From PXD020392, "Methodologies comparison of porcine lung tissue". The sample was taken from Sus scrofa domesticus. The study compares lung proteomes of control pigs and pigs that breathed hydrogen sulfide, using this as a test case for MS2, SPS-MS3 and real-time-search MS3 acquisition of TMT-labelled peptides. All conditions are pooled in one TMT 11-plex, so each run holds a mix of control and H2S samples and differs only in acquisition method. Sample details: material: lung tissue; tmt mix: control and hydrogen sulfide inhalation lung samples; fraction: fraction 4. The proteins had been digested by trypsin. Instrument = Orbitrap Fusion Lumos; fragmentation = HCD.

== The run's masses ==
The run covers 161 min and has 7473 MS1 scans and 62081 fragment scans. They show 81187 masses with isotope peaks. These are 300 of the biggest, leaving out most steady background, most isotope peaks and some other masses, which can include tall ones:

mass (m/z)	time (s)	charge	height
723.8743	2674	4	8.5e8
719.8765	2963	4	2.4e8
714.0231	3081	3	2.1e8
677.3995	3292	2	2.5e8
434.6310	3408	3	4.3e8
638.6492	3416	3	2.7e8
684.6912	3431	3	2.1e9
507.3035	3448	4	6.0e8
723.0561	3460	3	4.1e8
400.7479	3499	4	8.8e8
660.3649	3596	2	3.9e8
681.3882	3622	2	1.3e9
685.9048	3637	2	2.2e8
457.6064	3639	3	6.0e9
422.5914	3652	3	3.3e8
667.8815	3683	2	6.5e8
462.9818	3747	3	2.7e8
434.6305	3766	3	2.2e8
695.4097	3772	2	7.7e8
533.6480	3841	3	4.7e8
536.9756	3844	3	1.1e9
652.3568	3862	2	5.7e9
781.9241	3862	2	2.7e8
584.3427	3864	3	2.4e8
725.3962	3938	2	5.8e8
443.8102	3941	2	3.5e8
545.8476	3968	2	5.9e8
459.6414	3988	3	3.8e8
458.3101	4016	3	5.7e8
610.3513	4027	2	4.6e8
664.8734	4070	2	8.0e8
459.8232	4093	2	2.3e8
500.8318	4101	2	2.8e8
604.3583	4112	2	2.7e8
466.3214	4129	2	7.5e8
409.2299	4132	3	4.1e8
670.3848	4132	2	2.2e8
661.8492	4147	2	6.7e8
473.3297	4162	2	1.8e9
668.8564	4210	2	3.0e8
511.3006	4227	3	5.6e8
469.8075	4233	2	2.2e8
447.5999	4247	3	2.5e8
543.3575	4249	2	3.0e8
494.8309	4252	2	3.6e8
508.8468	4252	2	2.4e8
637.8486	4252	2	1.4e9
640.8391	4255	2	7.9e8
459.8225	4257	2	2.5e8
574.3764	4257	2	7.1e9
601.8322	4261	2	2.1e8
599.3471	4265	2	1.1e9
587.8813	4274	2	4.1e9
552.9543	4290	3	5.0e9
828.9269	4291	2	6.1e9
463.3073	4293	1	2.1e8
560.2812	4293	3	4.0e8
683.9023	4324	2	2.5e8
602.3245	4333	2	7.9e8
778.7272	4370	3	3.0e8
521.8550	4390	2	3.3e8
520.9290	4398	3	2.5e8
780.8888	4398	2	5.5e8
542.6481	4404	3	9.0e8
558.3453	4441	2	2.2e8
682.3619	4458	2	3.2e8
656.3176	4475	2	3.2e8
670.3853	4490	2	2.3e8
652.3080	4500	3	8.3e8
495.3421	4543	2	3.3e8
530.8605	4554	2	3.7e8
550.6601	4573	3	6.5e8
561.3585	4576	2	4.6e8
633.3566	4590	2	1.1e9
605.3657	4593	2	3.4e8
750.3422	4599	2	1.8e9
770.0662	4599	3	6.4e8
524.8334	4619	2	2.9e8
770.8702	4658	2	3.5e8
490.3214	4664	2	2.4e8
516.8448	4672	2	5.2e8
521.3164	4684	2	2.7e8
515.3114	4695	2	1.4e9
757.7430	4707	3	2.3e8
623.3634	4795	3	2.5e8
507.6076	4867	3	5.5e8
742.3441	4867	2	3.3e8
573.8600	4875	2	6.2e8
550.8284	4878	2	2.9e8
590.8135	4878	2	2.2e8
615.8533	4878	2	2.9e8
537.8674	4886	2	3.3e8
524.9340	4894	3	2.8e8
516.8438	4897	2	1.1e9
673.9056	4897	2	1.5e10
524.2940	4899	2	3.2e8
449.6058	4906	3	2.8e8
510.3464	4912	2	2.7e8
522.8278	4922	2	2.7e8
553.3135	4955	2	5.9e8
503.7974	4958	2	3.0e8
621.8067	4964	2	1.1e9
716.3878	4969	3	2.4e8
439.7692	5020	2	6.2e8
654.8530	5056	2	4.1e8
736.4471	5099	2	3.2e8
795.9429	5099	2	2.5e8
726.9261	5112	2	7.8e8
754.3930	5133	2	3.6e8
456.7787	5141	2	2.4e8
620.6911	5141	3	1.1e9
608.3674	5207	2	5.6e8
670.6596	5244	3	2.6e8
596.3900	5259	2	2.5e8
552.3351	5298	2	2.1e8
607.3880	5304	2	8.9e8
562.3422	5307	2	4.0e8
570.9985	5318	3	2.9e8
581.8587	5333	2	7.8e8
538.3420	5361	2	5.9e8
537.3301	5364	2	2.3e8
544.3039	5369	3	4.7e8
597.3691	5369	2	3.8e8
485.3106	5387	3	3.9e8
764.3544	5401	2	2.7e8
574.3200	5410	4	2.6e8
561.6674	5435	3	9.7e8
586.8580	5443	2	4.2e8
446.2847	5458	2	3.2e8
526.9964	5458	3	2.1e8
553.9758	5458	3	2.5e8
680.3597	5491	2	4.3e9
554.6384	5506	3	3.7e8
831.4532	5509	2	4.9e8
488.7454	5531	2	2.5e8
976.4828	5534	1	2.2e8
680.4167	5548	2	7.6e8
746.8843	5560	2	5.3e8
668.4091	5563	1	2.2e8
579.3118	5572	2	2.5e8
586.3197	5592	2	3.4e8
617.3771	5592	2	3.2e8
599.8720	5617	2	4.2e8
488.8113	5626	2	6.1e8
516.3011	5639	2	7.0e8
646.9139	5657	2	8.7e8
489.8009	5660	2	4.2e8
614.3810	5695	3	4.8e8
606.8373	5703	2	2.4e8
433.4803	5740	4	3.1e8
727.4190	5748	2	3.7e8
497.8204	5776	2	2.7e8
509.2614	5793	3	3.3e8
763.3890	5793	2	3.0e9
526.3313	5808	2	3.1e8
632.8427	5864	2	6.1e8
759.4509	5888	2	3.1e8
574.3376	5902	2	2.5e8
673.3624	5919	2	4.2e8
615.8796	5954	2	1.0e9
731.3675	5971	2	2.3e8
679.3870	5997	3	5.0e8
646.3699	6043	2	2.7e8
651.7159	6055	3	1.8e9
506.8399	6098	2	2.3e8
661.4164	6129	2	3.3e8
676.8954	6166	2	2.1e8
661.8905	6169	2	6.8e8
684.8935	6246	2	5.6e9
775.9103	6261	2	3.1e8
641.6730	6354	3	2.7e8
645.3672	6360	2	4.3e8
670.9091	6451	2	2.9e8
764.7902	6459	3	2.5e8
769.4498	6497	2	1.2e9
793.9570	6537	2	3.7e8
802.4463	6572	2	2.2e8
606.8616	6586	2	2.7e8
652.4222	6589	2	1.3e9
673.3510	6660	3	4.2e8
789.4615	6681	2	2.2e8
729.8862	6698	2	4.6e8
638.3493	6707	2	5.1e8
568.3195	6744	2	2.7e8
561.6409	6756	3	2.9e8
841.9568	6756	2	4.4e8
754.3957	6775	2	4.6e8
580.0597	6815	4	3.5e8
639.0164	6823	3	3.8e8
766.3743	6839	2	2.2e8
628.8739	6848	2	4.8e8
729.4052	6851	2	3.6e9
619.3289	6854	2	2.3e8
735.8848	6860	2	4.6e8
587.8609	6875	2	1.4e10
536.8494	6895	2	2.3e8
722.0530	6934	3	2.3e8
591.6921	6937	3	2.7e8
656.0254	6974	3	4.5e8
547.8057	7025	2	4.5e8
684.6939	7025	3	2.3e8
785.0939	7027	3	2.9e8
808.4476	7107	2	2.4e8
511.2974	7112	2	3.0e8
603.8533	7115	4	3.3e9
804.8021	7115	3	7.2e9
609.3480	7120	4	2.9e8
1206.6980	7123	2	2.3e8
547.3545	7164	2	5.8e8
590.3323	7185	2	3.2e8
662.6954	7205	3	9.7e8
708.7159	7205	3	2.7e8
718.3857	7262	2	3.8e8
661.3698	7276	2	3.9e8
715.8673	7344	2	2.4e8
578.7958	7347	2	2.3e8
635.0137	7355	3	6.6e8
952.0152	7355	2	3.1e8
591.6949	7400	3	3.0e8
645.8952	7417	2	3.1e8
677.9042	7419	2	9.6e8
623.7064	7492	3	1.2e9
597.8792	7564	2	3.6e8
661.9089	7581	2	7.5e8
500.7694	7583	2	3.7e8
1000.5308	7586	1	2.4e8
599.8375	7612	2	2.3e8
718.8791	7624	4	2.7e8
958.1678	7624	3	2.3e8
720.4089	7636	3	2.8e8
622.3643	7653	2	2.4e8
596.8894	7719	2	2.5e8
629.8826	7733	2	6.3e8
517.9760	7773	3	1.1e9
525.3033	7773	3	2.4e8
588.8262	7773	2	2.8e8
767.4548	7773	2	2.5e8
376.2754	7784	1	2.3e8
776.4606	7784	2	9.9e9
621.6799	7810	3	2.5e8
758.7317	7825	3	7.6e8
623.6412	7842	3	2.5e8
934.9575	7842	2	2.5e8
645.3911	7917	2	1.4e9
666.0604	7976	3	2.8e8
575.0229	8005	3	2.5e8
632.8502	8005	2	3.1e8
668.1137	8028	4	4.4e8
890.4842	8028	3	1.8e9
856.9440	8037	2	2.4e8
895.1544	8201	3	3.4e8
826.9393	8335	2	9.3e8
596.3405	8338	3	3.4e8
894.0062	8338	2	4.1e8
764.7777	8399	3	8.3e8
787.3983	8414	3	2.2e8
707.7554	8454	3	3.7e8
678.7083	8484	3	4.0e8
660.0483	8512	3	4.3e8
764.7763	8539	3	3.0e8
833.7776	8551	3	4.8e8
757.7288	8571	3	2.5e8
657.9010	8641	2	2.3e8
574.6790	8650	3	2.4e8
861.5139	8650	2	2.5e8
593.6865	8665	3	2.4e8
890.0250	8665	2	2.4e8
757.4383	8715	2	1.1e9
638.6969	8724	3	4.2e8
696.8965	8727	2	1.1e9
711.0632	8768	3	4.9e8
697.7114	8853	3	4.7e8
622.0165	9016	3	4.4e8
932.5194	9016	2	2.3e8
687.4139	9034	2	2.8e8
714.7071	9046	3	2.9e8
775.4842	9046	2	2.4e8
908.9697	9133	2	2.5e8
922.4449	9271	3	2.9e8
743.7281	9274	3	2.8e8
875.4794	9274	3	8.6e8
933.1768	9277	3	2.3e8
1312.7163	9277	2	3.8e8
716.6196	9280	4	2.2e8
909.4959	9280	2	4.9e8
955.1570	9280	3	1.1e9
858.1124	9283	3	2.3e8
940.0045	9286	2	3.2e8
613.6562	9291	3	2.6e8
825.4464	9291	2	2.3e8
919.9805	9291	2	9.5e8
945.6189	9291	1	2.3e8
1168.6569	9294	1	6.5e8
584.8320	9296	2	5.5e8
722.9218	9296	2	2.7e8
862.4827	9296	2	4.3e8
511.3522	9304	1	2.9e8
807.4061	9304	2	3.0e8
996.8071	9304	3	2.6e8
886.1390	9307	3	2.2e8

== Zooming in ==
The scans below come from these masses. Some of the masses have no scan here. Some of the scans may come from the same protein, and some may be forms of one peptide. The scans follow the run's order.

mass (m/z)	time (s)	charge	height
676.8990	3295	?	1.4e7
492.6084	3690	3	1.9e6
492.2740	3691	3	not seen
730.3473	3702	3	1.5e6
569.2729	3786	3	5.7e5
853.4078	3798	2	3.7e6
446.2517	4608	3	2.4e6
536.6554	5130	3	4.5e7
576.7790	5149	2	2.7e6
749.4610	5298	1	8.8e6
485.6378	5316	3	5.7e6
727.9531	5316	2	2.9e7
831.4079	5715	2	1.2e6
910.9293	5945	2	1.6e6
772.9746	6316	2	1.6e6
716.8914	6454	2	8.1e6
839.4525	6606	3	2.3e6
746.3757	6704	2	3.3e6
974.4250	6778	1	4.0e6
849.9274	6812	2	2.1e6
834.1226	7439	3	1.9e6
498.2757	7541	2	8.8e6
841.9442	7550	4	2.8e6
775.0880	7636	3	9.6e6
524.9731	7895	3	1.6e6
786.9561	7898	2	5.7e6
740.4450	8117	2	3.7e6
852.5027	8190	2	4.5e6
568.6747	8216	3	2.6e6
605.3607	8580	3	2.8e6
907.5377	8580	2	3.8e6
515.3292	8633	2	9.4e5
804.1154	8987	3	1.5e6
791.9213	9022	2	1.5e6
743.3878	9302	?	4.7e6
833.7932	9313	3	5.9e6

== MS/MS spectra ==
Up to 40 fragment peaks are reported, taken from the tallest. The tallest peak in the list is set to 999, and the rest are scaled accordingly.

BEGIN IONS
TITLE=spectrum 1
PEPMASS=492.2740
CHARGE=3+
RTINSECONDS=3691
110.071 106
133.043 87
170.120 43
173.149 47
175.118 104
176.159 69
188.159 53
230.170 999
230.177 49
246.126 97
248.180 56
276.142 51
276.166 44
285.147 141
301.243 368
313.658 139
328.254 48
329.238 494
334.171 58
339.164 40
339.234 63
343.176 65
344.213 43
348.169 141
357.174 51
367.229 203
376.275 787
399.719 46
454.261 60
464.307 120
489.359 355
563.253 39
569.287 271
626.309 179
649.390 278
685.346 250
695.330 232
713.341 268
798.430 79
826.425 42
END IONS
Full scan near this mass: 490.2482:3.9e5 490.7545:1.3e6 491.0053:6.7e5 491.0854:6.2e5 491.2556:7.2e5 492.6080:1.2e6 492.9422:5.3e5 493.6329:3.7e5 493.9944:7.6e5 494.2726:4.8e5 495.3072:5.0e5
Interpretation: (+229.16)-HSDGSLC(+57.02)IK(+229.16) (99%)
Interpreted peaks:
230.170: cleaved tag
376.275: y1+
489.359: y2+
649.390: y3+
569.287: b3+
713.341: b5+
685.346: a5+
695.330: b5-H2O+
367.229: b1+
626.309: b4+
285.147: b3++
348.169: b5-H2O++
313.658: b4++
110.071: H immonium
133.043: C(cam) immonium
798.430: a6+
339.234: a1+
454.261: b2+
276.142: b3-H2O++
357.174: b5++
826.425: b6+

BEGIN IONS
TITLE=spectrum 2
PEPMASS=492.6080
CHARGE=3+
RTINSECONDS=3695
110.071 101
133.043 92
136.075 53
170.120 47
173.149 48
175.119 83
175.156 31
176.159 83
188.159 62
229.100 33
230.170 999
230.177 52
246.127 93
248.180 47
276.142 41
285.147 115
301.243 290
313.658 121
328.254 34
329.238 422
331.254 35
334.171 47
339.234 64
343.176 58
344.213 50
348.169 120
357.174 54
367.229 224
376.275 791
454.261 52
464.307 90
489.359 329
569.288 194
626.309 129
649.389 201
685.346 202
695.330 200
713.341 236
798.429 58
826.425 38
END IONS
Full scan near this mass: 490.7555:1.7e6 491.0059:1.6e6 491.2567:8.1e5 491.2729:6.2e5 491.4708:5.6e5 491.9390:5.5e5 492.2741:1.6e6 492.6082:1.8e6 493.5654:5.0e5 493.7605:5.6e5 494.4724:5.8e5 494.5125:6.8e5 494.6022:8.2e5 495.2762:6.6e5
Interpretation: (+229.16)-HSDGSLC(+57.02)IK(+229.16) as its M+1 isotope (99%)
Interpreted peaks:
230.170: cleaved tag
376.275: y1+
489.359: y2+
713.341: b5+
367.229: b1+
685.346: a5+
649.389: y3+
695.330: b5-H2O+
569.288: b3+
626.309: b4+
313.658: b4++
348.169: b5-H2O++
285.147: b3++
110.071: H immonium
133.043: C(cam) immonium
339.234: a1+
798.429: a6+
357.174: b5++
454.261: b2+
276.142: b3-H2O++
826.425: b6+

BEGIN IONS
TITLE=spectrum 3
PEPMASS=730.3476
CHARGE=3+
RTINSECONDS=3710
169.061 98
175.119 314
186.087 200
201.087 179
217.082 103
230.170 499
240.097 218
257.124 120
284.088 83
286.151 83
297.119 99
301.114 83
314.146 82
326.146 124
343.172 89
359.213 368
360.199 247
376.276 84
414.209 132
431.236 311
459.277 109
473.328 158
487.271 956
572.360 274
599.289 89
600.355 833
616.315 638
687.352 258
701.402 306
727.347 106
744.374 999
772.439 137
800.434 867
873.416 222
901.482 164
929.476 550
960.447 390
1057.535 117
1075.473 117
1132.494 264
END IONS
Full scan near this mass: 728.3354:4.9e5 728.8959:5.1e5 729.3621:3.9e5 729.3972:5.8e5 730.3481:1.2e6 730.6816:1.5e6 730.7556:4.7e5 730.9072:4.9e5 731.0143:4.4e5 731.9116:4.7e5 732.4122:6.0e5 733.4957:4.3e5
Interpretation: (+229.16)-EQLEAEQGDSEGAGQAGQR (99%)
Interpreted peaks:
744.374: y8+
487.271: b2+
800.434: b5+
600.355: b3+
616.315: y6+
929.476: b6+
230.170: cleaved tag
960.447: y10+
359.213: b1+
175.119: y1+
431.236: y4+
572.360: a3+
1132.494: y12+
687.352: y7+
360.199: y3+
873.416: y9+
186.087: int. QG
201.087: int. EA
901.482: a6+
772.439: a5+
414.209: y4-NH3+
257.124: int. AGQ
1075.473: y11+
1057.535: b7+
459.277: a2+
727.347: y8-NH3+
217.082: int. SE
343.172: y3-NH3+
599.289: y6-NH3+
301.114: int. QGD
286.151: y2-NH3+
314.146: int. GAGQ

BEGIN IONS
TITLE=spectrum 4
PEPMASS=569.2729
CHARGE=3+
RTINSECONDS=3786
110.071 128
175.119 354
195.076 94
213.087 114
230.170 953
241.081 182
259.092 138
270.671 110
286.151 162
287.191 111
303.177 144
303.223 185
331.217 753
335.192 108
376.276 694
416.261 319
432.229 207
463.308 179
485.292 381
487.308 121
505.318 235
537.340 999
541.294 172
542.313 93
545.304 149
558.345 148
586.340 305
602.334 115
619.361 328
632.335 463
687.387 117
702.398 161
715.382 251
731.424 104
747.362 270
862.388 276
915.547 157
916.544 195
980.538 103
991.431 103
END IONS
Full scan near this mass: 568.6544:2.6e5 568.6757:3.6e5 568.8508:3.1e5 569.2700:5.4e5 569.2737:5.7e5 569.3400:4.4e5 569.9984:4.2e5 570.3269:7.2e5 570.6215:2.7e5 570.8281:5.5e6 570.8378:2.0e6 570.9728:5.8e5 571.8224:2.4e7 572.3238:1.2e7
Interpretation: (+229.16)-TPGTEEDDSELQR (99%)
Interpreted peaks:
230.170: cleaved tag
331.217: b1+
632.335: y5+
485.292: b3+
175.119: y1+
416.261: y3+
586.340: b4+
862.388: y7+
747.362: y6+
715.382: b5+
303.223: a1+
241.081: int. EE-H2O
286.151: y2-NH3+
545.304: y4+
558.345: a4+
303.177: y2+
259.092: int. EE
687.387: a5+
991.431: y8+

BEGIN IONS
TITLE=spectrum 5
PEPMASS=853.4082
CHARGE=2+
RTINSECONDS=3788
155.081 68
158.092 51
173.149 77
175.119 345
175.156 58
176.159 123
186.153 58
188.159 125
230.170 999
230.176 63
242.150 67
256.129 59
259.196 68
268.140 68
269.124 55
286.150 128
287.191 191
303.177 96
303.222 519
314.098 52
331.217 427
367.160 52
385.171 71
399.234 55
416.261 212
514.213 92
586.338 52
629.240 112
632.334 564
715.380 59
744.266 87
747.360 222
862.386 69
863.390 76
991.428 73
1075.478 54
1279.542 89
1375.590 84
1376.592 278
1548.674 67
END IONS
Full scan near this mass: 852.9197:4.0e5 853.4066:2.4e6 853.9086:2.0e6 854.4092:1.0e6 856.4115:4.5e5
Same neutral mass as scan 4, at another charge and at about the same time. Shared peaks include scan 4's b5+, y1+, y2+, y3+, y5+, y6+, y7+ and y8+.
Interpretation: (+229.16)-TPGTEEDDSELQR (99%)
Interpreted peaks:
230.170: cleaved tag
632.334: y5+
303.222: a1+
331.217: b1+
175.119: y1+
747.360: y6+
416.261: y3+
286.150: y2-NH3+
629.240: int. PGTEED
303.177: y2+
514.213: int. PGTEE
1375.590: y12+
863.390: y7+ isotope
991.428: y8+
385.171: int. PGTE
862.386: y7+
155.081: int. PG
242.150: int. LQ
715.380: b5+
256.129: int. PGT
399.234: y3-NH3+
586.338: b4+
158.092: y1-NH3+

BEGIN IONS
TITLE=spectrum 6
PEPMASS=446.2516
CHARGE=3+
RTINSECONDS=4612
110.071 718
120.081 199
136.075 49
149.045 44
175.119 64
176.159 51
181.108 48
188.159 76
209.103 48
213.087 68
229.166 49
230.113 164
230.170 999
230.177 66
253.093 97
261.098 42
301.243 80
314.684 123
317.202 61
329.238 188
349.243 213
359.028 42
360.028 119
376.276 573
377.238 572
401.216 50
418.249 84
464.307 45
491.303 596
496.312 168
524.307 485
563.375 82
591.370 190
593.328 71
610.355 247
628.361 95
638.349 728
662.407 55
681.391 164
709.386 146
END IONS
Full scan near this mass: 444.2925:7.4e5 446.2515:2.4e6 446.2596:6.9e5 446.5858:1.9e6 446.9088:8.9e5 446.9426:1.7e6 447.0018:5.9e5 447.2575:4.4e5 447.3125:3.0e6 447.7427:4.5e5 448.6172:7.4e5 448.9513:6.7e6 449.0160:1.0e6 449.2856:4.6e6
Interpretation: (+229.16)-FFNAHDK(+229.16) (99%)
Interpreted peaks:
230.170: cleaved tag
638.349: b3+
110.071: H immonium
491.303: y2+
376.276: y1+
377.238: b1+
524.307: b2+
610.355: a3+
349.243: a1+
120.081: F immonium
496.312: a2+
681.391: y4-H2O+
709.386: b4+
314.684: y3++
253.093: int. HD
628.361: y3+
209.103: int. AH
181.108: int. AH-CO

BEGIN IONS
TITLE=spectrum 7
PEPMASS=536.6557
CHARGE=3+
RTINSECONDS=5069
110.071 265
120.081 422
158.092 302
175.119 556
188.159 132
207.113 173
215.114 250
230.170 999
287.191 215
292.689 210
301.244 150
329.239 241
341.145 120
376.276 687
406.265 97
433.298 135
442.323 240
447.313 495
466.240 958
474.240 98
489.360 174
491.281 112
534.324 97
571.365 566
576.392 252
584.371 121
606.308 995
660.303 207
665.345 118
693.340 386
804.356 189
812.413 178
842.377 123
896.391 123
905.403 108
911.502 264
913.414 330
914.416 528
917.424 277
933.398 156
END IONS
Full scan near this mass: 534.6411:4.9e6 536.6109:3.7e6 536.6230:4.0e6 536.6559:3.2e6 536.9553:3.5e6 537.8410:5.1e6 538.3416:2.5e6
Interpretation: (+229.16)-VIEPQDIHAK(+229.16) (99%)
Interpreted peaks:
230.170: cleaved tag
376.276: y1+
571.365: b3+
447.313: y2+
110.071: H immonium
911.502: b6+
329.239: b1+
442.323: b2+
292.689: y3++
301.244: a1+
584.371: y3+
341.145: int. PQD

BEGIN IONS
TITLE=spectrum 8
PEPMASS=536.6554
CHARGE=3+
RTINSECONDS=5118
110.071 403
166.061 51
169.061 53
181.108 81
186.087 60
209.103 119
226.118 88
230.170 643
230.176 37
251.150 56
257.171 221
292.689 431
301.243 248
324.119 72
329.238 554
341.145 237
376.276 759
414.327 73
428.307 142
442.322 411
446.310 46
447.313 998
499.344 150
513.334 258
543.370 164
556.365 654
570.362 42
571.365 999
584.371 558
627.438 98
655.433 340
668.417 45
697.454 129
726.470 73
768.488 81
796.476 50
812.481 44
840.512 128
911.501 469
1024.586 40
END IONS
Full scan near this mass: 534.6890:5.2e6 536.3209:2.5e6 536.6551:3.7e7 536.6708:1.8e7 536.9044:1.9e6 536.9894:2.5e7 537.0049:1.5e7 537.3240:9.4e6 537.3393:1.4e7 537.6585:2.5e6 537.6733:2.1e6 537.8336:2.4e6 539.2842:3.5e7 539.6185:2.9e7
Same precursor as scan 7. Shared peaks include that scan's b1+, b2+, b3+, b6+, y1+, y2+, y3+ and y3++.
Interpretation: (+229.16)-VIEPQDIHAK(+229.16) (99%)
Interpreted peaks:
571.365: b3+
447.313: y2+
376.276: y1+
230.170: cleaved tag
584.371: y3+
329.238: b1+
911.501: b6+
292.689: y3++
442.322: b2+
110.071: H immonium
301.243: a1+
341.145: int. PQD
543.370: a3+
697.454: y4+
209.103: int. HA
226.118: int. PQ
181.108: int. HA-CO
414.327: a2+
251.150: int. IH
796.476: b5+
668.417: b4+
812.481: y5+
1024.586: b7+
Probable co-eluting peptide: (+229.16)-VVAGVANALAHK(+229.16), 3+, precursor 536.67. Ions: b2+ 428.307, b3+ 499.344, y2+ 513.334, b4+ 556.365, b5+ 655.433, b6+ 726.470, y5+ 768.488, b7+ 840.512

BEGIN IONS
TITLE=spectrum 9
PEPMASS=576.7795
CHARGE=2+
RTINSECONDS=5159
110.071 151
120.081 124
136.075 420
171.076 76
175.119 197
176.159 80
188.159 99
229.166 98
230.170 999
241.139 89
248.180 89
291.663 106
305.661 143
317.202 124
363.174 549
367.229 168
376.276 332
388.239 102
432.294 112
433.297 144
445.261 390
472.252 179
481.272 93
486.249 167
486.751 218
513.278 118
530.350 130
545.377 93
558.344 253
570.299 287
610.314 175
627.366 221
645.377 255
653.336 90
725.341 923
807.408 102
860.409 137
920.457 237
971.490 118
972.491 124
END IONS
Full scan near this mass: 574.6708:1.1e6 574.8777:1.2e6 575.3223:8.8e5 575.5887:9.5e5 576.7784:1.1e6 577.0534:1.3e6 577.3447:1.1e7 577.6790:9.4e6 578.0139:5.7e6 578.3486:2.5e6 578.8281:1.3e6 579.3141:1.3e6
Interpretation: (+229.16)-HGGEDYVF (85%); anything else (15%)
Interpreted peaks:
230.170: cleaved tag
725.341: b5+
363.174: b5++
136.075: Y immonium
610.314: b4+
367.229: b1+
110.071: H immonium
305.661: b4++
120.081: F immonium
481.272: b3+

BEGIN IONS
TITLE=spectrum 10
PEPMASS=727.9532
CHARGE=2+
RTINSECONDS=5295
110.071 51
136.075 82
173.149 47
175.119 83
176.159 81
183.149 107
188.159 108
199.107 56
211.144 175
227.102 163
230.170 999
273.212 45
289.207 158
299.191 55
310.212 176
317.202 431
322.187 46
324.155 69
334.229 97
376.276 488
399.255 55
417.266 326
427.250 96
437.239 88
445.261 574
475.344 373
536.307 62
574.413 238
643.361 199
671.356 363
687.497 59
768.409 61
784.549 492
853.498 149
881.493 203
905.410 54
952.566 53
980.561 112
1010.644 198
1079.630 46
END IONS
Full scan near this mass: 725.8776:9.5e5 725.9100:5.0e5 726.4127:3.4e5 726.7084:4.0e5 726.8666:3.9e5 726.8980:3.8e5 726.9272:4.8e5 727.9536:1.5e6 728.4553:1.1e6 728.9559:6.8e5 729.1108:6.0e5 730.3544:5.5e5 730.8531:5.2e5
Interpretation: (+229.16)-SQPEPLVVK(+229.16) (99%)
Interpreted peaks:
230.170: cleaved tag
445.261: b2+
784.549: y5+
376.276: y1+
317.202: b1+
475.344: y2+
671.356: b4+
417.266: a2+
574.413: y3+
881.493: b6+
643.361: a4+
1010.644: y7+
310.212: int. PLV
211.144: int. PL
227.102: int. PE
289.207: a1+
853.498: a6+
980.561: b7+
183.149: int. PL-CO
427.250: b2-H2O+
437.239: int. PEPL
324.155: int. PEP
536.307: int. PEPLV
768.409: b5+
687.497: y4+
199.107: int. PE-CO
952.566: a7+
1079.630: b8+

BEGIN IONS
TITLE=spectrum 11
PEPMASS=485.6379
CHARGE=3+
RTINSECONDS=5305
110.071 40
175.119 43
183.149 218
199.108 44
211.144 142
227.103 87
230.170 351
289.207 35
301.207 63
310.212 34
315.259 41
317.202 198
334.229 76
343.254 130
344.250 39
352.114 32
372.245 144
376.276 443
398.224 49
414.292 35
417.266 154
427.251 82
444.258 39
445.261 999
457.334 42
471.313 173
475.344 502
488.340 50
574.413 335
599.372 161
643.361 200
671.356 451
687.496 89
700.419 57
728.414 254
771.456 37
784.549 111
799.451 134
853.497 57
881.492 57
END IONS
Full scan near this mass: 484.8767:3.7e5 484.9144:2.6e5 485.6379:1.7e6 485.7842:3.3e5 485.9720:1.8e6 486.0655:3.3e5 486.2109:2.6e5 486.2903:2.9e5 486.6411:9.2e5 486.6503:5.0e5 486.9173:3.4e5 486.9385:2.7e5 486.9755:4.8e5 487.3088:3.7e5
The same neutral mass as scan 10, at another charge and at about the same time. The peaks in common include that scan's b2+, b4+, b6+, y1+, y2+, y3+, y4+ and y5+.
Interpretation: (+229.16)-SQPEPLVVK(+229.16) (99%)
Interpreted peaks:
445.261: b2+
475.344: y2+
671.356: b4+
376.276: y1+
230.170: cleaved tag
574.413: y3+
183.149: int. PL-CO
643.361: a4+
317.202: b1+
417.266: a2+
211.144: int. PL
784.549: y5+
687.496: y4+
227.103: int. PE
427.251: b2-H2O+
881.492: b6+
853.497: a6+
199.108: int. PE-CO
457.334: y2-H2O+
344.250: y4++
289.207: a1+
310.212: int. PLV

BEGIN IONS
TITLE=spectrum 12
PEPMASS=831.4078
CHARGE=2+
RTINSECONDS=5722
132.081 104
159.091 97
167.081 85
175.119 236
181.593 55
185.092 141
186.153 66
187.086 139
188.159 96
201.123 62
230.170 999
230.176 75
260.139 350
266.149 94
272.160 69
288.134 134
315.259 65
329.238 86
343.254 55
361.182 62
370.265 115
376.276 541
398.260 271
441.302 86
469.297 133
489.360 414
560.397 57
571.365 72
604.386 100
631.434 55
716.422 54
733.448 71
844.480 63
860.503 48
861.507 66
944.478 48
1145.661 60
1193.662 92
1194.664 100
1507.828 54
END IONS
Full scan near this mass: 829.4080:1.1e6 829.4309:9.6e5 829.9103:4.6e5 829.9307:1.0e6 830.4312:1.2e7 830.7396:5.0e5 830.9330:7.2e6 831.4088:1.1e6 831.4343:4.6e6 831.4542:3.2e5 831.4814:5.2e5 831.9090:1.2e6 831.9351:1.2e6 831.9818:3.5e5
Interpretation: (+229.16)-IIDEDEEVEADR (90%)
Interpreted peaks:
230.170: cleaved tag
175.119: y1+
571.365: b3+
315.259: a1+
361.182: y3+
343.254: b1+
944.478: b6+

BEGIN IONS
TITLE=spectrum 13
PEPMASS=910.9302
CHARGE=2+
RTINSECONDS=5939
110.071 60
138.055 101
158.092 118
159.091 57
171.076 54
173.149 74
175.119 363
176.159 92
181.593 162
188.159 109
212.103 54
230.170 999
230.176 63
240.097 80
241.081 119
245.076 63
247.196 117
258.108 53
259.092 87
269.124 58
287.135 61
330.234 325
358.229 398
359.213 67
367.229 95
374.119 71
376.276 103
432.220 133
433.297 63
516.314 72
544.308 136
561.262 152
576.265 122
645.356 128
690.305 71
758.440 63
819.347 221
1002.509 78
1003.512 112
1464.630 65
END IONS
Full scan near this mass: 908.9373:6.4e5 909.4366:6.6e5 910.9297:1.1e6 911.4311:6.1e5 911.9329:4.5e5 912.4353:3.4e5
Interpretation: (+229.16)-QWTLEDEEEQER (99%)
Interpreted peaks:
230.170: cleaved tag
358.229: b1+
175.119: y1+
330.234: a1+
819.347: y6+
561.262: y4+
544.308: b2+
432.220: y3+
645.356: b3+
241.081: int. EE-H2O
158.092: y1-NH3+
259.092: int. EE
240.097: int. EQ-H2O
1002.509: b6+
516.314: a2+
690.305: y5+
374.119: int. EDE
245.076: int. ED
758.440: b4+
287.135: y2-NH3+
159.091: W immonium
258.108: int. EQ

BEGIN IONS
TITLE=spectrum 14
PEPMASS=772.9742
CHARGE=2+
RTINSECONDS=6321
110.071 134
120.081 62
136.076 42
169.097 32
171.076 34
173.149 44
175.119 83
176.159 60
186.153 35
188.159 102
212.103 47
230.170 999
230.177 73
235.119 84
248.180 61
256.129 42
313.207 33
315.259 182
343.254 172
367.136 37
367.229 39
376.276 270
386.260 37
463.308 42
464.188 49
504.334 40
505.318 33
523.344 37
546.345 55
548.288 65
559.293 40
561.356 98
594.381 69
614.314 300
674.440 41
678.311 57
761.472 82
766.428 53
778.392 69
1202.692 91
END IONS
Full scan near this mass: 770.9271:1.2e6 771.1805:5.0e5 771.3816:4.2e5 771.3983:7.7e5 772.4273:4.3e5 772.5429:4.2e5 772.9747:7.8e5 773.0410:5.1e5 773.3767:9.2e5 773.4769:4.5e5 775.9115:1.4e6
Interpretation: (+229.16)-LPASSVSLGQK(+229.16) (99%)
Interpreted peaks:
230.170: cleaved tag
376.276: y1+
315.259: a1+
343.254: b1+
561.356: y3+
1202.692: y10+
761.472: y5+
256.129: int. PAS
674.440: y4+
504.334: y2+

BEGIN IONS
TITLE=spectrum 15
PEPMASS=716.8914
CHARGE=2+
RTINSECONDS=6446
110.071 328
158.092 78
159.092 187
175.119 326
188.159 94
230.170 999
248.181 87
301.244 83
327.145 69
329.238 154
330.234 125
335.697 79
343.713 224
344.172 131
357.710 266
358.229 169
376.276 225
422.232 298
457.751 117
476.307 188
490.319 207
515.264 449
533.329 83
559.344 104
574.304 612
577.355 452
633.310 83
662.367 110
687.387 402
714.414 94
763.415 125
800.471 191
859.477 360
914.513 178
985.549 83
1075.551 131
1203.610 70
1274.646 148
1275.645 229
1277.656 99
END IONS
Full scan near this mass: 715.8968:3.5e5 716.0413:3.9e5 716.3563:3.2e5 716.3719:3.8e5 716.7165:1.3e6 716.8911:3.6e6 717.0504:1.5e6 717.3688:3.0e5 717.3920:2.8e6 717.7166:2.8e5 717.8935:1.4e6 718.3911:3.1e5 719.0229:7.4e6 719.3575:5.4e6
Interpretation: (+229.16)-QTDIINASWR (99%)
Interpreted peaks:
230.170: cleaved tag
574.304: b3+
687.387: b4+
859.477: y7+
175.119: y1+
800.471: b5+
159.092: W immonium
914.513: b6+
358.229: b1+
1075.551: y9+
344.172: y2-NH3+
330.234: a1+
633.310: y5+
985.549: b7+
158.092: y1-NH3+
Probable co-eluting peptide: (+229.16)-VFTHEADLSGVTGDNK(+229.16), 3+, precursor 716.72. Ions: y1+ 376.276, b2+ 476.307, y2+ 490.319, b3+ 577.355, y4+ 662.367, b4+ 714.414, y5+ 763.415

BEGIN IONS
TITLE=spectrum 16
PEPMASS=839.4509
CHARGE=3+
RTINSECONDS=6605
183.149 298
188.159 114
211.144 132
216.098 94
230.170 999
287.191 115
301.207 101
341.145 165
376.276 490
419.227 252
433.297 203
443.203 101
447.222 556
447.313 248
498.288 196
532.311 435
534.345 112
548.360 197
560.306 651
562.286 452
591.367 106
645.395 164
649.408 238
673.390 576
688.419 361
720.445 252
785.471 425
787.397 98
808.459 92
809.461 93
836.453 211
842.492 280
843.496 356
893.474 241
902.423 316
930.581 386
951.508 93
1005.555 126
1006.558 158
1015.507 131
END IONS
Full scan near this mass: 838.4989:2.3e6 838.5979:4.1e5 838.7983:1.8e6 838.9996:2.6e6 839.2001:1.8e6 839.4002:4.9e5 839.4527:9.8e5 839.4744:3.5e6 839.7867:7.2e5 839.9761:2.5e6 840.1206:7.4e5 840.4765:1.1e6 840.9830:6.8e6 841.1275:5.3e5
Interpretation: (+229.16)-AM(+15.99)NPQDLQNTEVPIATTAK(+229.16) (99%)
Interpreted peaks:
230.170: cleaved tag
376.276: y1+
562.286: b3+
930.581: y7+
902.423: b6+
720.445: y5+
447.313: y2+
649.408: y4+
548.360: y3+
498.288: b3-CH4SO+
341.145: int. PQD
1015.507: b7+
301.207: b1+
787.397: b5+
951.508: b7-CH4SO+
Probable co-eluting peptide: (+229.16)-GC(+57.02)LLYGPPGTGK(+229.16), 2+, precursor 839.47. Ions: y2+ 433.297, b2+ 447.222, y3+ 534.345, b3+ 560.306, y4+ 591.367, b4+ 673.390, y5+ 688.419, y6+ 785.471, b5+ 836.453, y7+ 842.492, b6+ 893.474, y8+ 1005.555

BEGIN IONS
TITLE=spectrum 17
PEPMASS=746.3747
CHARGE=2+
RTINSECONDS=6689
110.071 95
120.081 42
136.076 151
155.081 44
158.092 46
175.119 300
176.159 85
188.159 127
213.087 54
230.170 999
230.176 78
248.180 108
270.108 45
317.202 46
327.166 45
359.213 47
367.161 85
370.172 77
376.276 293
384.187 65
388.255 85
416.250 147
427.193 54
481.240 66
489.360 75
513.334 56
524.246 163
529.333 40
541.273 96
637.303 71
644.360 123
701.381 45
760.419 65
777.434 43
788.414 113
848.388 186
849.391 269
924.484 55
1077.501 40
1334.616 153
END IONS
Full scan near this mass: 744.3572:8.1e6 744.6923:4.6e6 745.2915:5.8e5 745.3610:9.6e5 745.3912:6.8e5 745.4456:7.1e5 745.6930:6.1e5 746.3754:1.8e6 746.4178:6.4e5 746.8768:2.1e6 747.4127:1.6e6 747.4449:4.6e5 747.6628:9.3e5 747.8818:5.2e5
Interpretation: (+229.16)-WIDGSYPGPDR (99%)
Interpreted peaks:
230.170: cleaved tag
175.119: y1+
848.388: y8+
524.246: y5-NH3+
136.076: Y immonium
416.250: b1+
644.360: b3+
788.414: b5+
541.273: y5+
367.161: int. PGPD
388.255: a1+
370.172: y3-NH3+
760.419: a5+
427.193: y4-NH3+
158.092: y1-NH3+
701.381: b4+
270.108: int. GPD
529.333: b2+

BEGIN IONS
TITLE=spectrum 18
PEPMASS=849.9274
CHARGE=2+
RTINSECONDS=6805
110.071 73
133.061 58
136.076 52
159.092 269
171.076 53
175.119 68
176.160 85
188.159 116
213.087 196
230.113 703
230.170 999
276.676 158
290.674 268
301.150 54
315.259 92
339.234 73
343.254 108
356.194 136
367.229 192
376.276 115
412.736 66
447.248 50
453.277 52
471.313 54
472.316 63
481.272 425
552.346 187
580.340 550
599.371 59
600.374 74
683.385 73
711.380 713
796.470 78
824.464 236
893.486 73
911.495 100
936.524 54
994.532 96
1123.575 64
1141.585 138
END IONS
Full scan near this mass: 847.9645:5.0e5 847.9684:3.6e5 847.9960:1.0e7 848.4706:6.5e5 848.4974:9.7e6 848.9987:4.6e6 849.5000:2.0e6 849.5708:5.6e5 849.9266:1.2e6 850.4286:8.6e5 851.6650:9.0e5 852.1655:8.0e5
Interpretation: (+229.16)-HNVMISTEWAAPN (99%)
Interpreted peaks:
230.170: cleaved tag
711.380: b4+
230.113: y2+
580.340: b3+
481.272: b2+
159.092: W immonium
824.464: b5+
213.087: y2-NH3+
367.229: b1+
552.346: a3+
1141.585: b8+
911.495: b6+
994.532: b7-H2O+
796.470: a5+
893.486: b6-H2O+
683.385: a4+
339.234: a1+
110.071: H immonium
1123.575: b8-H2O+
133.061: y1+
301.150: y3+
453.277: a2+
447.248: b6-H2O++

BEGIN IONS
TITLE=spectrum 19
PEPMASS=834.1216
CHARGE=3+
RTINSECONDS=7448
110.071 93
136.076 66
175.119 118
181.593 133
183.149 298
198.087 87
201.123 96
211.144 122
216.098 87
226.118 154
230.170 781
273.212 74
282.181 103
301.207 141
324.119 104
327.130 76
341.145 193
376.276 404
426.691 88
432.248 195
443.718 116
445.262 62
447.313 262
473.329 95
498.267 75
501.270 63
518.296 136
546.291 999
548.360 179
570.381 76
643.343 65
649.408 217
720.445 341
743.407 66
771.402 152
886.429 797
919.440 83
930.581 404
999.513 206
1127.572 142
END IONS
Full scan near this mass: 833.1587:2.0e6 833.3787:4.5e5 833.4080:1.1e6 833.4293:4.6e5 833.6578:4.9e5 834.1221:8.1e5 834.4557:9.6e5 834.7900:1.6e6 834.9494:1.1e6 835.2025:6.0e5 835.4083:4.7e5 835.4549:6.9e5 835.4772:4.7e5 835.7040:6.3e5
Against scan 16, this peptide measures about 15.99 Da lighter. Recurring here: that scan's b1+, y1+, y2+, y3+, y4+, y5+ and y7+. Shifted by that mass: that scan's b3+ to 546.291, b5+ to 771.402, b6+ to 886.429, b7+ to 999.513.
Interpretation: (+229.16)-AMNPQDLQNTEVPIATTAK(+229.16) (99%)
Interpreted peaks:
546.291: b3+
886.429: b6+
230.170: cleaved tag
376.276: y1+
930.581: y7+
720.445: y5+
183.149: int. PI-CO
447.313: y2+
649.408: y4+
999.513: b7+
432.248: b2+
341.145: int. PQD
548.360: y3+
226.118: int. PQ
771.402: b5+
1127.572: b8+
301.207: b1+
518.296: a3+
211.144: int. PI
282.181: int. PIA
198.087: int. NT-H2O
216.098: int. NT
273.212: a1+
743.407: a5+
643.343: b4+

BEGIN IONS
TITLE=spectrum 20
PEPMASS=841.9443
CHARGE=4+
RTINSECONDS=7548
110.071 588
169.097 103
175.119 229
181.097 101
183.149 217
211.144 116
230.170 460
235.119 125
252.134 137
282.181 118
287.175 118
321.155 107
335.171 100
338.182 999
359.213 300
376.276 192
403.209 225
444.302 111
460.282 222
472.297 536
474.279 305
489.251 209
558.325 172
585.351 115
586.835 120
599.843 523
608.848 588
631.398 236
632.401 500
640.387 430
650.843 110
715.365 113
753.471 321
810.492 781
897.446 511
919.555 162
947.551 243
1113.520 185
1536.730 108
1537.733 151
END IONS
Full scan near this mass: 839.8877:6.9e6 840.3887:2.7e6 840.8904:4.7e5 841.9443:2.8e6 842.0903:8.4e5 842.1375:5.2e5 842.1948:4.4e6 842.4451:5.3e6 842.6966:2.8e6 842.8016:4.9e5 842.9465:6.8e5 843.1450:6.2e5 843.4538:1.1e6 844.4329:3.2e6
Interpretation: (+229.16)-ELPALGHPATPPHAPLPGPTASEPLAYDYR (90%)
Interpreted peaks:
338.182: y2+
810.492: b6+
110.071: H immonium
608.848: b10++
472.297: b2+
599.843: b10-H2O++
897.446: y7+
230.170: cleaved tag
640.387: b4+
753.471: b5+
474.279: b7++
359.213: b1+
947.551: b7+
175.119: y1+
403.209: int. PPHA
183.149: int. LP-CO
1113.520: y9+
558.325: b9++
919.555: a7+
1537.733: y14+ isotope
252.134: int. PGP
235.119: int. HP
282.181: int. LPA
211.144: int. LP
444.302: a2+
1536.730: y14+
321.155: y2-NH3+
169.097: int. PA

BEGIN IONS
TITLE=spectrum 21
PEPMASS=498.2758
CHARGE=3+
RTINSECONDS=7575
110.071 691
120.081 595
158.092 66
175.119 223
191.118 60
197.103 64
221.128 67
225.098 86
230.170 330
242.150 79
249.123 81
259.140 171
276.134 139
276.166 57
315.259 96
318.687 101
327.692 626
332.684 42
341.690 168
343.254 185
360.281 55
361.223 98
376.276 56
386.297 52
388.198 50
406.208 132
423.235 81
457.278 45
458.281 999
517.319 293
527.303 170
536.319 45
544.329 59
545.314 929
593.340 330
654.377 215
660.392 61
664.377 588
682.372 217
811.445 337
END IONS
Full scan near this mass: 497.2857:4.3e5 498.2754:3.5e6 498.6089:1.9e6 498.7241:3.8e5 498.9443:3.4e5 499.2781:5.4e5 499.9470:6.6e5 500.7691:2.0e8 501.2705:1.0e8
Interpretation: (+229.16)-LDSHFAGLFTR (99%)
Interpreted peaks:
458.281: b2+
545.314: b3+
110.071: H immonium
120.081: F immonium
664.377: y6+
811.445: y7+
593.340: y5+
230.170: cleaved tag
517.319: a3+
175.119: y1+
682.372: b4+
654.377: a4+
343.254: b1+
259.140: y2-NH3+
527.303: b3-H2O+
341.690: b4++
276.134: int. FAG
406.208: y3-NH3+
315.259: a1+
225.098: int. SH
423.235: y3+
249.123: int. FT
242.150: int. AGL
221.128: int. FT-CO
158.092: y1-NH3+
197.103: int. SH-CO
276.166: y2+
536.319: y4+
332.684: b4-H2O++

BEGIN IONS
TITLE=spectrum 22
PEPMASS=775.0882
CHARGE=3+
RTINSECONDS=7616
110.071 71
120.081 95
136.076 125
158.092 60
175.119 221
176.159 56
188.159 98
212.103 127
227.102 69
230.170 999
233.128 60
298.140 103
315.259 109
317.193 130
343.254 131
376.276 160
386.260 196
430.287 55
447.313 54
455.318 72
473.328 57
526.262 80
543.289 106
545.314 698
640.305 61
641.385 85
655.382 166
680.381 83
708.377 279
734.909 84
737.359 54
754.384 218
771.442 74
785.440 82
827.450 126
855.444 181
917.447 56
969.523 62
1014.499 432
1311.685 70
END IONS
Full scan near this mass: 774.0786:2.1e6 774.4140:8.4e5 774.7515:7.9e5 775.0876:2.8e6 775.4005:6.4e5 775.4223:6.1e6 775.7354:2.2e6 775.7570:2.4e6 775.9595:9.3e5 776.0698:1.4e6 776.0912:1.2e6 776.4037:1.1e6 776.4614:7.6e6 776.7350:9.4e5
Interpretation: (+229.16)-LSDYFPK(+229.16)PYPNPEAAR (99%)
Interpreted peaks:
230.170: cleaved tag
545.314: b3+
1014.499: y9+
708.377: b4+
175.119: y1+
754.384: y7+
855.444: b5+
655.382: b7++
343.254: b1+
317.193: y3+
212.103: int. PN
827.450: a5+
136.076: Y immonium
315.259: a1+
543.289: y5+
298.140: int. PEA
120.081: F immonium
734.909: y11++
680.381: a4+
785.440: b9++
526.262: y5-NH3+
455.318: int. PK(+229.16)
227.102: int. PE
640.305: y6-NH3+
158.092: y1-NH3+
917.447: y8+
430.287: b2+
737.359: y7-NH3+

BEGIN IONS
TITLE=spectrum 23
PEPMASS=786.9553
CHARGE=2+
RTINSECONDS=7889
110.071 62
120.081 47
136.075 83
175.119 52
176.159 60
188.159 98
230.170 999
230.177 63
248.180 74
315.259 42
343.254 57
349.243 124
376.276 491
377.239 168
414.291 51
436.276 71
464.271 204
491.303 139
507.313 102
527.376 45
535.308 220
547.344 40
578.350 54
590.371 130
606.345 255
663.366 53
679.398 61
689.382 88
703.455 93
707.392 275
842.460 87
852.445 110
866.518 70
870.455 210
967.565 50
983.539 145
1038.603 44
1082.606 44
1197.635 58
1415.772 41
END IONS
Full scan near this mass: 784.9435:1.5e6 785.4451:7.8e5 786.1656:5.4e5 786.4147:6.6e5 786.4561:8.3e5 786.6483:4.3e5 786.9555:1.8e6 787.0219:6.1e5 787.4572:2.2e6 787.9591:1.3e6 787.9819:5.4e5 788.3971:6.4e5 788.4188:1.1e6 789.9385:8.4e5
Interpretation: (+229.16)-FSAATYLVDK(+229.16) (99%)
Interpreted peaks:
230.170: cleaved tag
376.276: y1+
707.392: b5+
606.345: b4+
535.308: b3+
870.455: b6+
464.271: b2+
377.239: b1+
983.539: b7+
491.303: y2+
590.371: y3+
349.243: a1+
852.445: b6-H2O+
507.313: a3+
703.455: y4+
689.382: b5-H2O+
842.460: a6+
136.075: Y immonium
436.276: a2+
866.518: y5+
679.398: a5+
1197.635: b9+
578.350: a4+
967.565: y6+
120.081: F immonium
1038.603: y7+
1082.606: b8+

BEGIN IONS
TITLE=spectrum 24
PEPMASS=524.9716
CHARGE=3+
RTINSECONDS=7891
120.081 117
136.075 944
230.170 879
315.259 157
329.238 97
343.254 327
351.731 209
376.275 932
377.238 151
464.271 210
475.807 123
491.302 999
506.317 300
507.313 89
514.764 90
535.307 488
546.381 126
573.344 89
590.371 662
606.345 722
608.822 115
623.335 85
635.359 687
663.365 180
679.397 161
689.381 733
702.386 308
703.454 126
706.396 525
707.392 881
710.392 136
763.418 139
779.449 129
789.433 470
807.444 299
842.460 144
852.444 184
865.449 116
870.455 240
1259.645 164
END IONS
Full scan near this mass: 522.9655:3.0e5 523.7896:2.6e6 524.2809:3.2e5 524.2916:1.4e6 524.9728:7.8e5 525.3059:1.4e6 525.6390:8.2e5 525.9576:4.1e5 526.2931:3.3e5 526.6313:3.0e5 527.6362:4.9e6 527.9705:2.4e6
The same neutral mass as scan 23, in a different charge state and at about the same time. The peaks in common include scan 23's b3+, b4+, b5+, b6+, y1+, y2+, y3+ and y4+.
Interpretation: (+229.16)-FSAATYLVDK(+229.16) (99%)
Interpreted peaks:
491.302: y2+
136.075: Y immonium
376.275: y1+
707.392: b5+
230.170: cleaved tag
689.381: b5-H2O+
606.345: b4+
590.371: y3+
535.307: b3+
870.455: b6+
464.271: b2+
852.444: b6-H2O+
679.397: a5+
377.238: b1+
842.460: a6+
703.454: y4+
120.081: F immonium
507.313: a3+
573.344: y3-NH3+

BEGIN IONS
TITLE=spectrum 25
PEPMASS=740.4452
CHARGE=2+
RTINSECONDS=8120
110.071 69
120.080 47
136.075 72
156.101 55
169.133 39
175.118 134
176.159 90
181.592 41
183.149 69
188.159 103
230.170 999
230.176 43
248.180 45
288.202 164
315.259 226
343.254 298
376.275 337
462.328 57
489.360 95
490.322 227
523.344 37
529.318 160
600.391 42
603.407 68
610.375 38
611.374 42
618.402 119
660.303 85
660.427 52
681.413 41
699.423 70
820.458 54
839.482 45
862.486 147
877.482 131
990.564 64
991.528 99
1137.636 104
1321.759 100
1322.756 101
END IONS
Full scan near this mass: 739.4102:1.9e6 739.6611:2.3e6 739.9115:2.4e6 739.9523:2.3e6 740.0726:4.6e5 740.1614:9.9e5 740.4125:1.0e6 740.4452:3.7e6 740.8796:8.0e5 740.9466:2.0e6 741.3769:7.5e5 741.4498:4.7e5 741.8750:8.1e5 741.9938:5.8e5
Interpretation: (+229.16)-LFLGSDELK(+229.16) (99%)
Interpreted peaks:
230.170: cleaved tag
376.275: y1+
343.254: b1+
490.322: b2+
315.259: a1+
862.486: b6+
877.482: y6+
618.402: y3+
1137.636: y8+
991.528: b7+
489.360: y2+
603.407: b3+
990.564: y7+
462.328: a2+
820.458: y5+
660.427: b4+
120.080: F immonium
600.391: y3-H2O+
Probable co-eluting peptide: (+229.16)-IADLGVASFK(+229.16), 2+, precursor 739.95. Ions: y2+ 523.344, b3+ 529.318, y3+ 610.375, y4+ 681.413, b5+ 699.423

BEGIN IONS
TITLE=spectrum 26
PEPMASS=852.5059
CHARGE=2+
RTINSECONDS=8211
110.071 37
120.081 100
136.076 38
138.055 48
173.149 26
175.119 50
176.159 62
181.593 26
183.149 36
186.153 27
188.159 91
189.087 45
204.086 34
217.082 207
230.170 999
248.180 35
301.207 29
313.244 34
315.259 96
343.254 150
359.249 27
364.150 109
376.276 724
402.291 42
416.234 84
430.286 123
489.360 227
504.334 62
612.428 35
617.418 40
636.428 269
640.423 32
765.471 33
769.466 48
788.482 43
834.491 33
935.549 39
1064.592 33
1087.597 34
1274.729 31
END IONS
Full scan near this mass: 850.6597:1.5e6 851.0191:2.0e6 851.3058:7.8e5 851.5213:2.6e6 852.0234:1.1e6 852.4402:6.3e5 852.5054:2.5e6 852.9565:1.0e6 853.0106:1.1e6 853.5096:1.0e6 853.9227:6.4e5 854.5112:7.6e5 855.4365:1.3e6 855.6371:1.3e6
Interpretation: (+229.16)-LSPIEFGNLQK(+229.16) (99%)
Interpreted peaks:
230.170: cleaved tag
376.276: y1+
343.254: b1+
430.286: b2+
120.081: F immonium
315.259: a1+
504.334: y2+
769.466: b5+
788.482: y5+
402.291: a2+
617.418: y3+
935.549: y6+
612.428: a4+
1087.597: b8+
1064.592: y7+
640.423: b4+
1274.729: y9+
359.249: y1-NH3+

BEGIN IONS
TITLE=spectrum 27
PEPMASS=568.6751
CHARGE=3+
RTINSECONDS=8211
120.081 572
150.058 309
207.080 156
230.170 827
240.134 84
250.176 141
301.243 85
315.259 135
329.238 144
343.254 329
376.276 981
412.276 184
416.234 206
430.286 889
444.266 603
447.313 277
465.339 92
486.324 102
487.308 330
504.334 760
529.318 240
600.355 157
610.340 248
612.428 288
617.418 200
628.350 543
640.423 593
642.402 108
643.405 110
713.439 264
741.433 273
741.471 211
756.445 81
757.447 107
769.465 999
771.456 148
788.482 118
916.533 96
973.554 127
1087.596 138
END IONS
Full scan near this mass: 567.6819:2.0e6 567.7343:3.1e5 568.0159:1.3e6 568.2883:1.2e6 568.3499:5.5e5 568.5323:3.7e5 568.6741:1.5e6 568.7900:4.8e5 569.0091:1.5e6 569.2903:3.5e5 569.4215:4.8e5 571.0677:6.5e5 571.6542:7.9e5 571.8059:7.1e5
Same neutral mass as scan 26, in a different charge state and at about the same time. The peaks in common include that scan's b2+, b4+, b5+, b8+, y1+, y2+, y3+ and y5+.
Interpretation: (+229.16)-LSPIEFGNLQK(+229.16) (99%)
Interpreted peaks:
769.465: b5+
376.276: y1+
430.286: b2+
230.170: cleaved tag
504.334: y2+
640.423: b4+
120.081: F immonium
487.308: y2-NH3+
343.254: b1+
612.428: a4+
741.471: a5+
617.418: y3+
412.276: b2-H2O+
771.456: y5-NH3+
1087.596: b8+
315.259: a1+
973.554: b7+
788.482: y5+
486.324: y2-H2O+
916.533: b6+

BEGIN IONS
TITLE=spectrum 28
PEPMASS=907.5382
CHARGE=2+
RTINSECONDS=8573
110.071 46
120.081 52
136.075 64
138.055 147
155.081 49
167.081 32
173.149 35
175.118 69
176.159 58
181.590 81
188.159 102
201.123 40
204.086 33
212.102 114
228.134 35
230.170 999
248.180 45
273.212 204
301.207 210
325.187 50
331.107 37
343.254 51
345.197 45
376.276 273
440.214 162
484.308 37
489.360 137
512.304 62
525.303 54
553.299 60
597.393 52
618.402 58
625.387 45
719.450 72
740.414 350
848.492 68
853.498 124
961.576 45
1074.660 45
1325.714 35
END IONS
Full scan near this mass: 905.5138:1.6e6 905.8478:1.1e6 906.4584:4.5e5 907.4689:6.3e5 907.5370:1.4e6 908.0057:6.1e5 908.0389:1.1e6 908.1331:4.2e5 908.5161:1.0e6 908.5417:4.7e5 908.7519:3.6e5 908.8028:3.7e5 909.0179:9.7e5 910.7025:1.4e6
Interpretation: (+229.16)-APNLDLIETEIK(+229.16) (99%)
Interpreted peaks:
230.170: cleaved tag
740.414: b5+
376.276: y1+
301.207: b1+
273.212: a1+
440.214: int. PNLD
489.360: y2+
853.498: b6+
212.102: int. PN
719.450: y4+
848.492: y5+
512.304: b3+
553.299: int. PNLDL
618.402: y3+
597.393: a4+
325.187: int. PNL
1074.660: y7+
961.576: y6+
625.387: b4+
484.308: a3+
1325.714: b10+
228.134: int. NL

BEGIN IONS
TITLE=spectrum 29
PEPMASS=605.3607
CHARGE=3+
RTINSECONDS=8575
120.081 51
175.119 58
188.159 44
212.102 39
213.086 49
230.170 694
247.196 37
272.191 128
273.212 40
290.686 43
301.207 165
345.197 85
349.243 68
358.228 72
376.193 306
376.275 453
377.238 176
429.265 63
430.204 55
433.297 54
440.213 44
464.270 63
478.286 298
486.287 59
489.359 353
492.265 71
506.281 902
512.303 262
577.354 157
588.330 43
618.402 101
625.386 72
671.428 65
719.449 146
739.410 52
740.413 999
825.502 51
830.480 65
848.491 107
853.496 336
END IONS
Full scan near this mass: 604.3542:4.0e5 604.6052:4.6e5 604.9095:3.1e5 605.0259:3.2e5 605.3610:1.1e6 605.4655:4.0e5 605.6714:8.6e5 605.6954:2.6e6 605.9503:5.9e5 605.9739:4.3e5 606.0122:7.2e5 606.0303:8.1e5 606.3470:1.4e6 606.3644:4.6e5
The same neutral mass as scan 28, in a different charge state and at about the same time. Recurring here: that scan's b4+, b5+, b6+, y1+, y2+, y3+, y4+ and y5+.
Interpretation: (+229.16)-APNLDLIETEIK(+229.16) (99%)
Interpreted peaks:
740.413: b5+
230.170: cleaved tag
376.275: y1+
489.359: y2+
853.496: b6+
512.303: b3+
301.207: b1+
719.449: y4+
848.491: y5+
618.402: y3+
625.386: b4+
830.480: y5-H2O+
825.502: a6+
440.213: int. PNLD
273.212: a1+
212.102: int. PN

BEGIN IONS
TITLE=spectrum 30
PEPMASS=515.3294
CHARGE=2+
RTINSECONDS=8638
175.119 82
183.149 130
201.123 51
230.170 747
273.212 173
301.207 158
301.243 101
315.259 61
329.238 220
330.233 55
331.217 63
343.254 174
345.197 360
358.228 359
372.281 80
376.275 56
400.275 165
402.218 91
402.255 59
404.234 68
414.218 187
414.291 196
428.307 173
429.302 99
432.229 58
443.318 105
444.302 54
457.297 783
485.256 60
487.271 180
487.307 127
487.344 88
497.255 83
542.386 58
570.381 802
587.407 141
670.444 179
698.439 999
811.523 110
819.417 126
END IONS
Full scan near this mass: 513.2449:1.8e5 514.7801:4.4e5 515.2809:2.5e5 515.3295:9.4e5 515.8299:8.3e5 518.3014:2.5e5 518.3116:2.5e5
Interpretation: (+229.16)-QVLQLLS (35%); anything else (65%)
Interpreted peaks:
698.439: b4+
570.381: b3+
457.297: b2+
230.170: cleaved tag
358.228: b1+
670.444: a4+
811.523: b5+
429.302: a2+
542.386: a3+
330.233: a1+
201.123: y2-H2O+

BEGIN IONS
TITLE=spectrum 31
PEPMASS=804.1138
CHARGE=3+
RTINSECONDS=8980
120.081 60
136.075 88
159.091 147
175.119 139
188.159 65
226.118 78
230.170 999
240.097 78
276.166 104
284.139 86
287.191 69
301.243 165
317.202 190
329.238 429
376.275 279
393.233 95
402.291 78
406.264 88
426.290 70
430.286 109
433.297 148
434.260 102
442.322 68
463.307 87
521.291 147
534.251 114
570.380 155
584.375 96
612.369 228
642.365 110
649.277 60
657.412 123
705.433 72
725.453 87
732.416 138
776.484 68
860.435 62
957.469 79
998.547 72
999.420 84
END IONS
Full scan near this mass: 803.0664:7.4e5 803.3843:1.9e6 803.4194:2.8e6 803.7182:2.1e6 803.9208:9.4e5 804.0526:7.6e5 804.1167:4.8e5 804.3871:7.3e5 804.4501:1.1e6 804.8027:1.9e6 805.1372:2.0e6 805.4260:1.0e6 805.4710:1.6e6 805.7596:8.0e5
Interpretation: (+229.16)-SLPDAEDYIK(+229.16)DLESK(+229.16) (99%)
Interpreted peaks:
230.170: cleaved tag
376.275: y1+
317.202: b1+
642.365: b4+
430.286: b2+
136.075: Y immonium
463.307: y2+
957.469: b7+
402.291: a2+
705.433: y4+
Probable co-eluting peptide: (+229.16)-VPWIQQEGQDYWDEETR, 3+, precursor 803.38. Ions: y1+ 175.119, y2+ 276.166, b2+ 426.290, y4+ 534.251, b3+ 612.369, y5+ 649.277, b4+ 725.453

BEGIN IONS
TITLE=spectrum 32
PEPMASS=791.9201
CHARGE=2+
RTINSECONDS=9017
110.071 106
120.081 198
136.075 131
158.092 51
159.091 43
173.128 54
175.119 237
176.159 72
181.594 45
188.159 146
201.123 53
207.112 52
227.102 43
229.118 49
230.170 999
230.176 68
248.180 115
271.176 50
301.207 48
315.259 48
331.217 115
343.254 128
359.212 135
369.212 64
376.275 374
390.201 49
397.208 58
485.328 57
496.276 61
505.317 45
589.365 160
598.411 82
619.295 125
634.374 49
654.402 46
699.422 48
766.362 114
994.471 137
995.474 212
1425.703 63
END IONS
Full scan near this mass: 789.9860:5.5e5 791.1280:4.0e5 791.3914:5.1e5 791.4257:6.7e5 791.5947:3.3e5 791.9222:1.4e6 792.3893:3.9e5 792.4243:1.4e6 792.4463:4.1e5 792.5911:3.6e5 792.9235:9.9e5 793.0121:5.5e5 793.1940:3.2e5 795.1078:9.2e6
Interpretation: (+229.16)-EMEFLDITSIR (99%)
Interpreted peaks:
230.170: cleaved tag
175.119: y1+
120.081: F immonium
589.365: y5+
994.471: b6+
359.212: b1+
619.295: b3+
331.217: a1+
766.362: b4+
158.092: y1-NH3+
271.176: y2-NH3+
390.201: int. EFL

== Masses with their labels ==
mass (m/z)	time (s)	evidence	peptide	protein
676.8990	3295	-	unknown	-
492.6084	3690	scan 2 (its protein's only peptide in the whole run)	(+229.16)-HSDGSLC(+57.02)IK(+229.16) as its M+1 isotope	SRP9 (rests on one peptide)
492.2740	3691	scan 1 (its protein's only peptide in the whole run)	(+229.16)-HSDGSLC(+57.02)IK(+229.16)	SRP9 (rests on one peptide)
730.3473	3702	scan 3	(+229.16)-EQLEAEQGDSEGAGQAGQR	Ladinin 1 (A0A8D1VGL3)
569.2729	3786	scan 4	(+229.16)-TPGTEEDDSELQR	Nuclear cap-binding protein subunit 3 (A0A480LY93)
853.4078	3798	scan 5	(+229.16)-TPGTEEDDSELQR	Nuclear cap-binding protein subunit 3 (A0A480LY93)
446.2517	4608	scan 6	(+229.16)-FFNAHDK(+229.16)	PLCB2
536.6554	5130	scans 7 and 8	(+229.16)-VIEPQDIHAK(+229.16)	Methanethiol oxidase (A0A4X1W0Z5)
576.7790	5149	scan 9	(+229.16)-HGGEDYVF	CYC1
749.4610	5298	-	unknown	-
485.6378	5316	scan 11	(+229.16)-SQPEPLVVK(+229.16)	Methanethiol oxidase (A0A4X1W0Z5)
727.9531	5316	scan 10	(+229.16)-SQPEPLVVK(+229.16)	Methanethiol oxidase (A0A4X1W0Z5)
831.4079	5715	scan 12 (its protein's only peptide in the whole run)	(+229.16)-IIDEDEEVEADR	CCDC117 (rests on one peptide)
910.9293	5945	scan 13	(+229.16)-QWTLEDEEEQER	Ladinin 1 (A0A8D1VGL3)
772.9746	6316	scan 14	(+229.16)-LPASSVSLGQK(+229.16)	Ladinin 1 (A0A8D1VGL3)
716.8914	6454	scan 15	(+229.16)-QTDIINASWR	Tetraspanin-31 (A0A4X1W5P6)
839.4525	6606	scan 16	(+229.16)-AM(+15.99)NPQDLQNTEVPIATTAK(+229.16)	RAB3GAP2
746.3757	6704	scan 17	(+229.16)-WIDGSYPGPDR	MUC5AC
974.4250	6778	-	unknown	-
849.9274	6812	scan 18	(+229.16)-HNVMISTEWAAPN	Methanethiol oxidase (A0A4X1W0Z5)
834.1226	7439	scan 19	(+229.16)-AMNPQDLQNTEVPIATTAK(+229.16)	RAB3GAP2
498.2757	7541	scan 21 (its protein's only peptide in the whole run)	(+229.16)-LDSHFAGLFTR	TRIM47 (rests on one peptide)
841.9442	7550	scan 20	(+229.16)-ELPALGHPATPPHAPLPGPTASEPLAYDYR	ARHGAP27
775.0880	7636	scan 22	(+229.16)-LSDYFPK(+229.16)PYPNPEAAR	CYC1
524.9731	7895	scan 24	(+229.16)-FSAATYLVDK(+229.16)	RAB3GAP2
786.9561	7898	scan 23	(+229.16)-FSAATYLVDK(+229.16)	RAB3GAP2
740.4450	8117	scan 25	(+229.16)-LFLGSDELK(+229.16)	MUC5AC
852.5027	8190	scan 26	(+229.16)-LSPIEFGNLQK(+229.16)	MUC5AC
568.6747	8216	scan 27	(+229.16)-LSPIEFGNLQK(+229.16)	MUC5AC
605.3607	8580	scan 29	(+229.16)-APNLDLIETEIK(+229.16)	RAB3GAP2
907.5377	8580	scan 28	(+229.16)-APNLDLIETEIK(+229.16)	RAB3GAP2
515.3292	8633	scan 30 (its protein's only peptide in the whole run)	(+229.16)-QVLQLLS (only a guess)	WKF domain-containing protein (A0A8D1T6J0), if the peptide is right (rests on one peptide)
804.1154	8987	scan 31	(+229.16)-SLPDAEDYIK(+229.16)DLESK(+229.16)	CRTAP
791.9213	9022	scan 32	(+229.16)-EMEFLDITSIR	PLCB2
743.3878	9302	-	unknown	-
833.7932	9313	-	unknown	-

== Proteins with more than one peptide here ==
- Scans 3, 13 and 14: 3 peptides of Ladinin 1 (A0A8D1VGL3). These scans cover residues 78-89, 171-189 and 574-584 of its 950 residues.
- Scans 6 and 32: 2 peptides of 1-phosphatidylinositol 4,5-bisphosphate phosphodiesterase (PLCB2, A0A8D1HLH1). These scans cover residues 55-65 and 829-835 of its 1194 residues.
- Scans 7, 8, 10, 11 and 18: 3 peptides of Methanethiol oxidase (A0A4X1W0Z5). These scans cover residues 155-164, 230-242 and 405-413 of its 519 residues.
- Scans 9 and 22: 2 peptides of Cytochrome c1, heme protein, mitochondrial (CYC1, A0A287AZF9). These scans cover residues 172-187 and 206-213 of its 326 residues.
- Scans 16, 19, 23, 24, 28 and 29: 3 peptides of RAB3 GTPase activating non-catalytic protein subunit 2 (RAB3GAP2, A0A287BB18). These scans cover residues 628-639, 1126-1135 and 1401-1419 of its 1453 residues.
- Scans 17, 25, 26 and 27: 3 peptides of Mucin 5AC, oligomeric mucus/gel-forming (MUC5AC, A0A8W4FM62). These scans cover residues 192-202, 928-936 and 1738-1748 of its 4915 residues.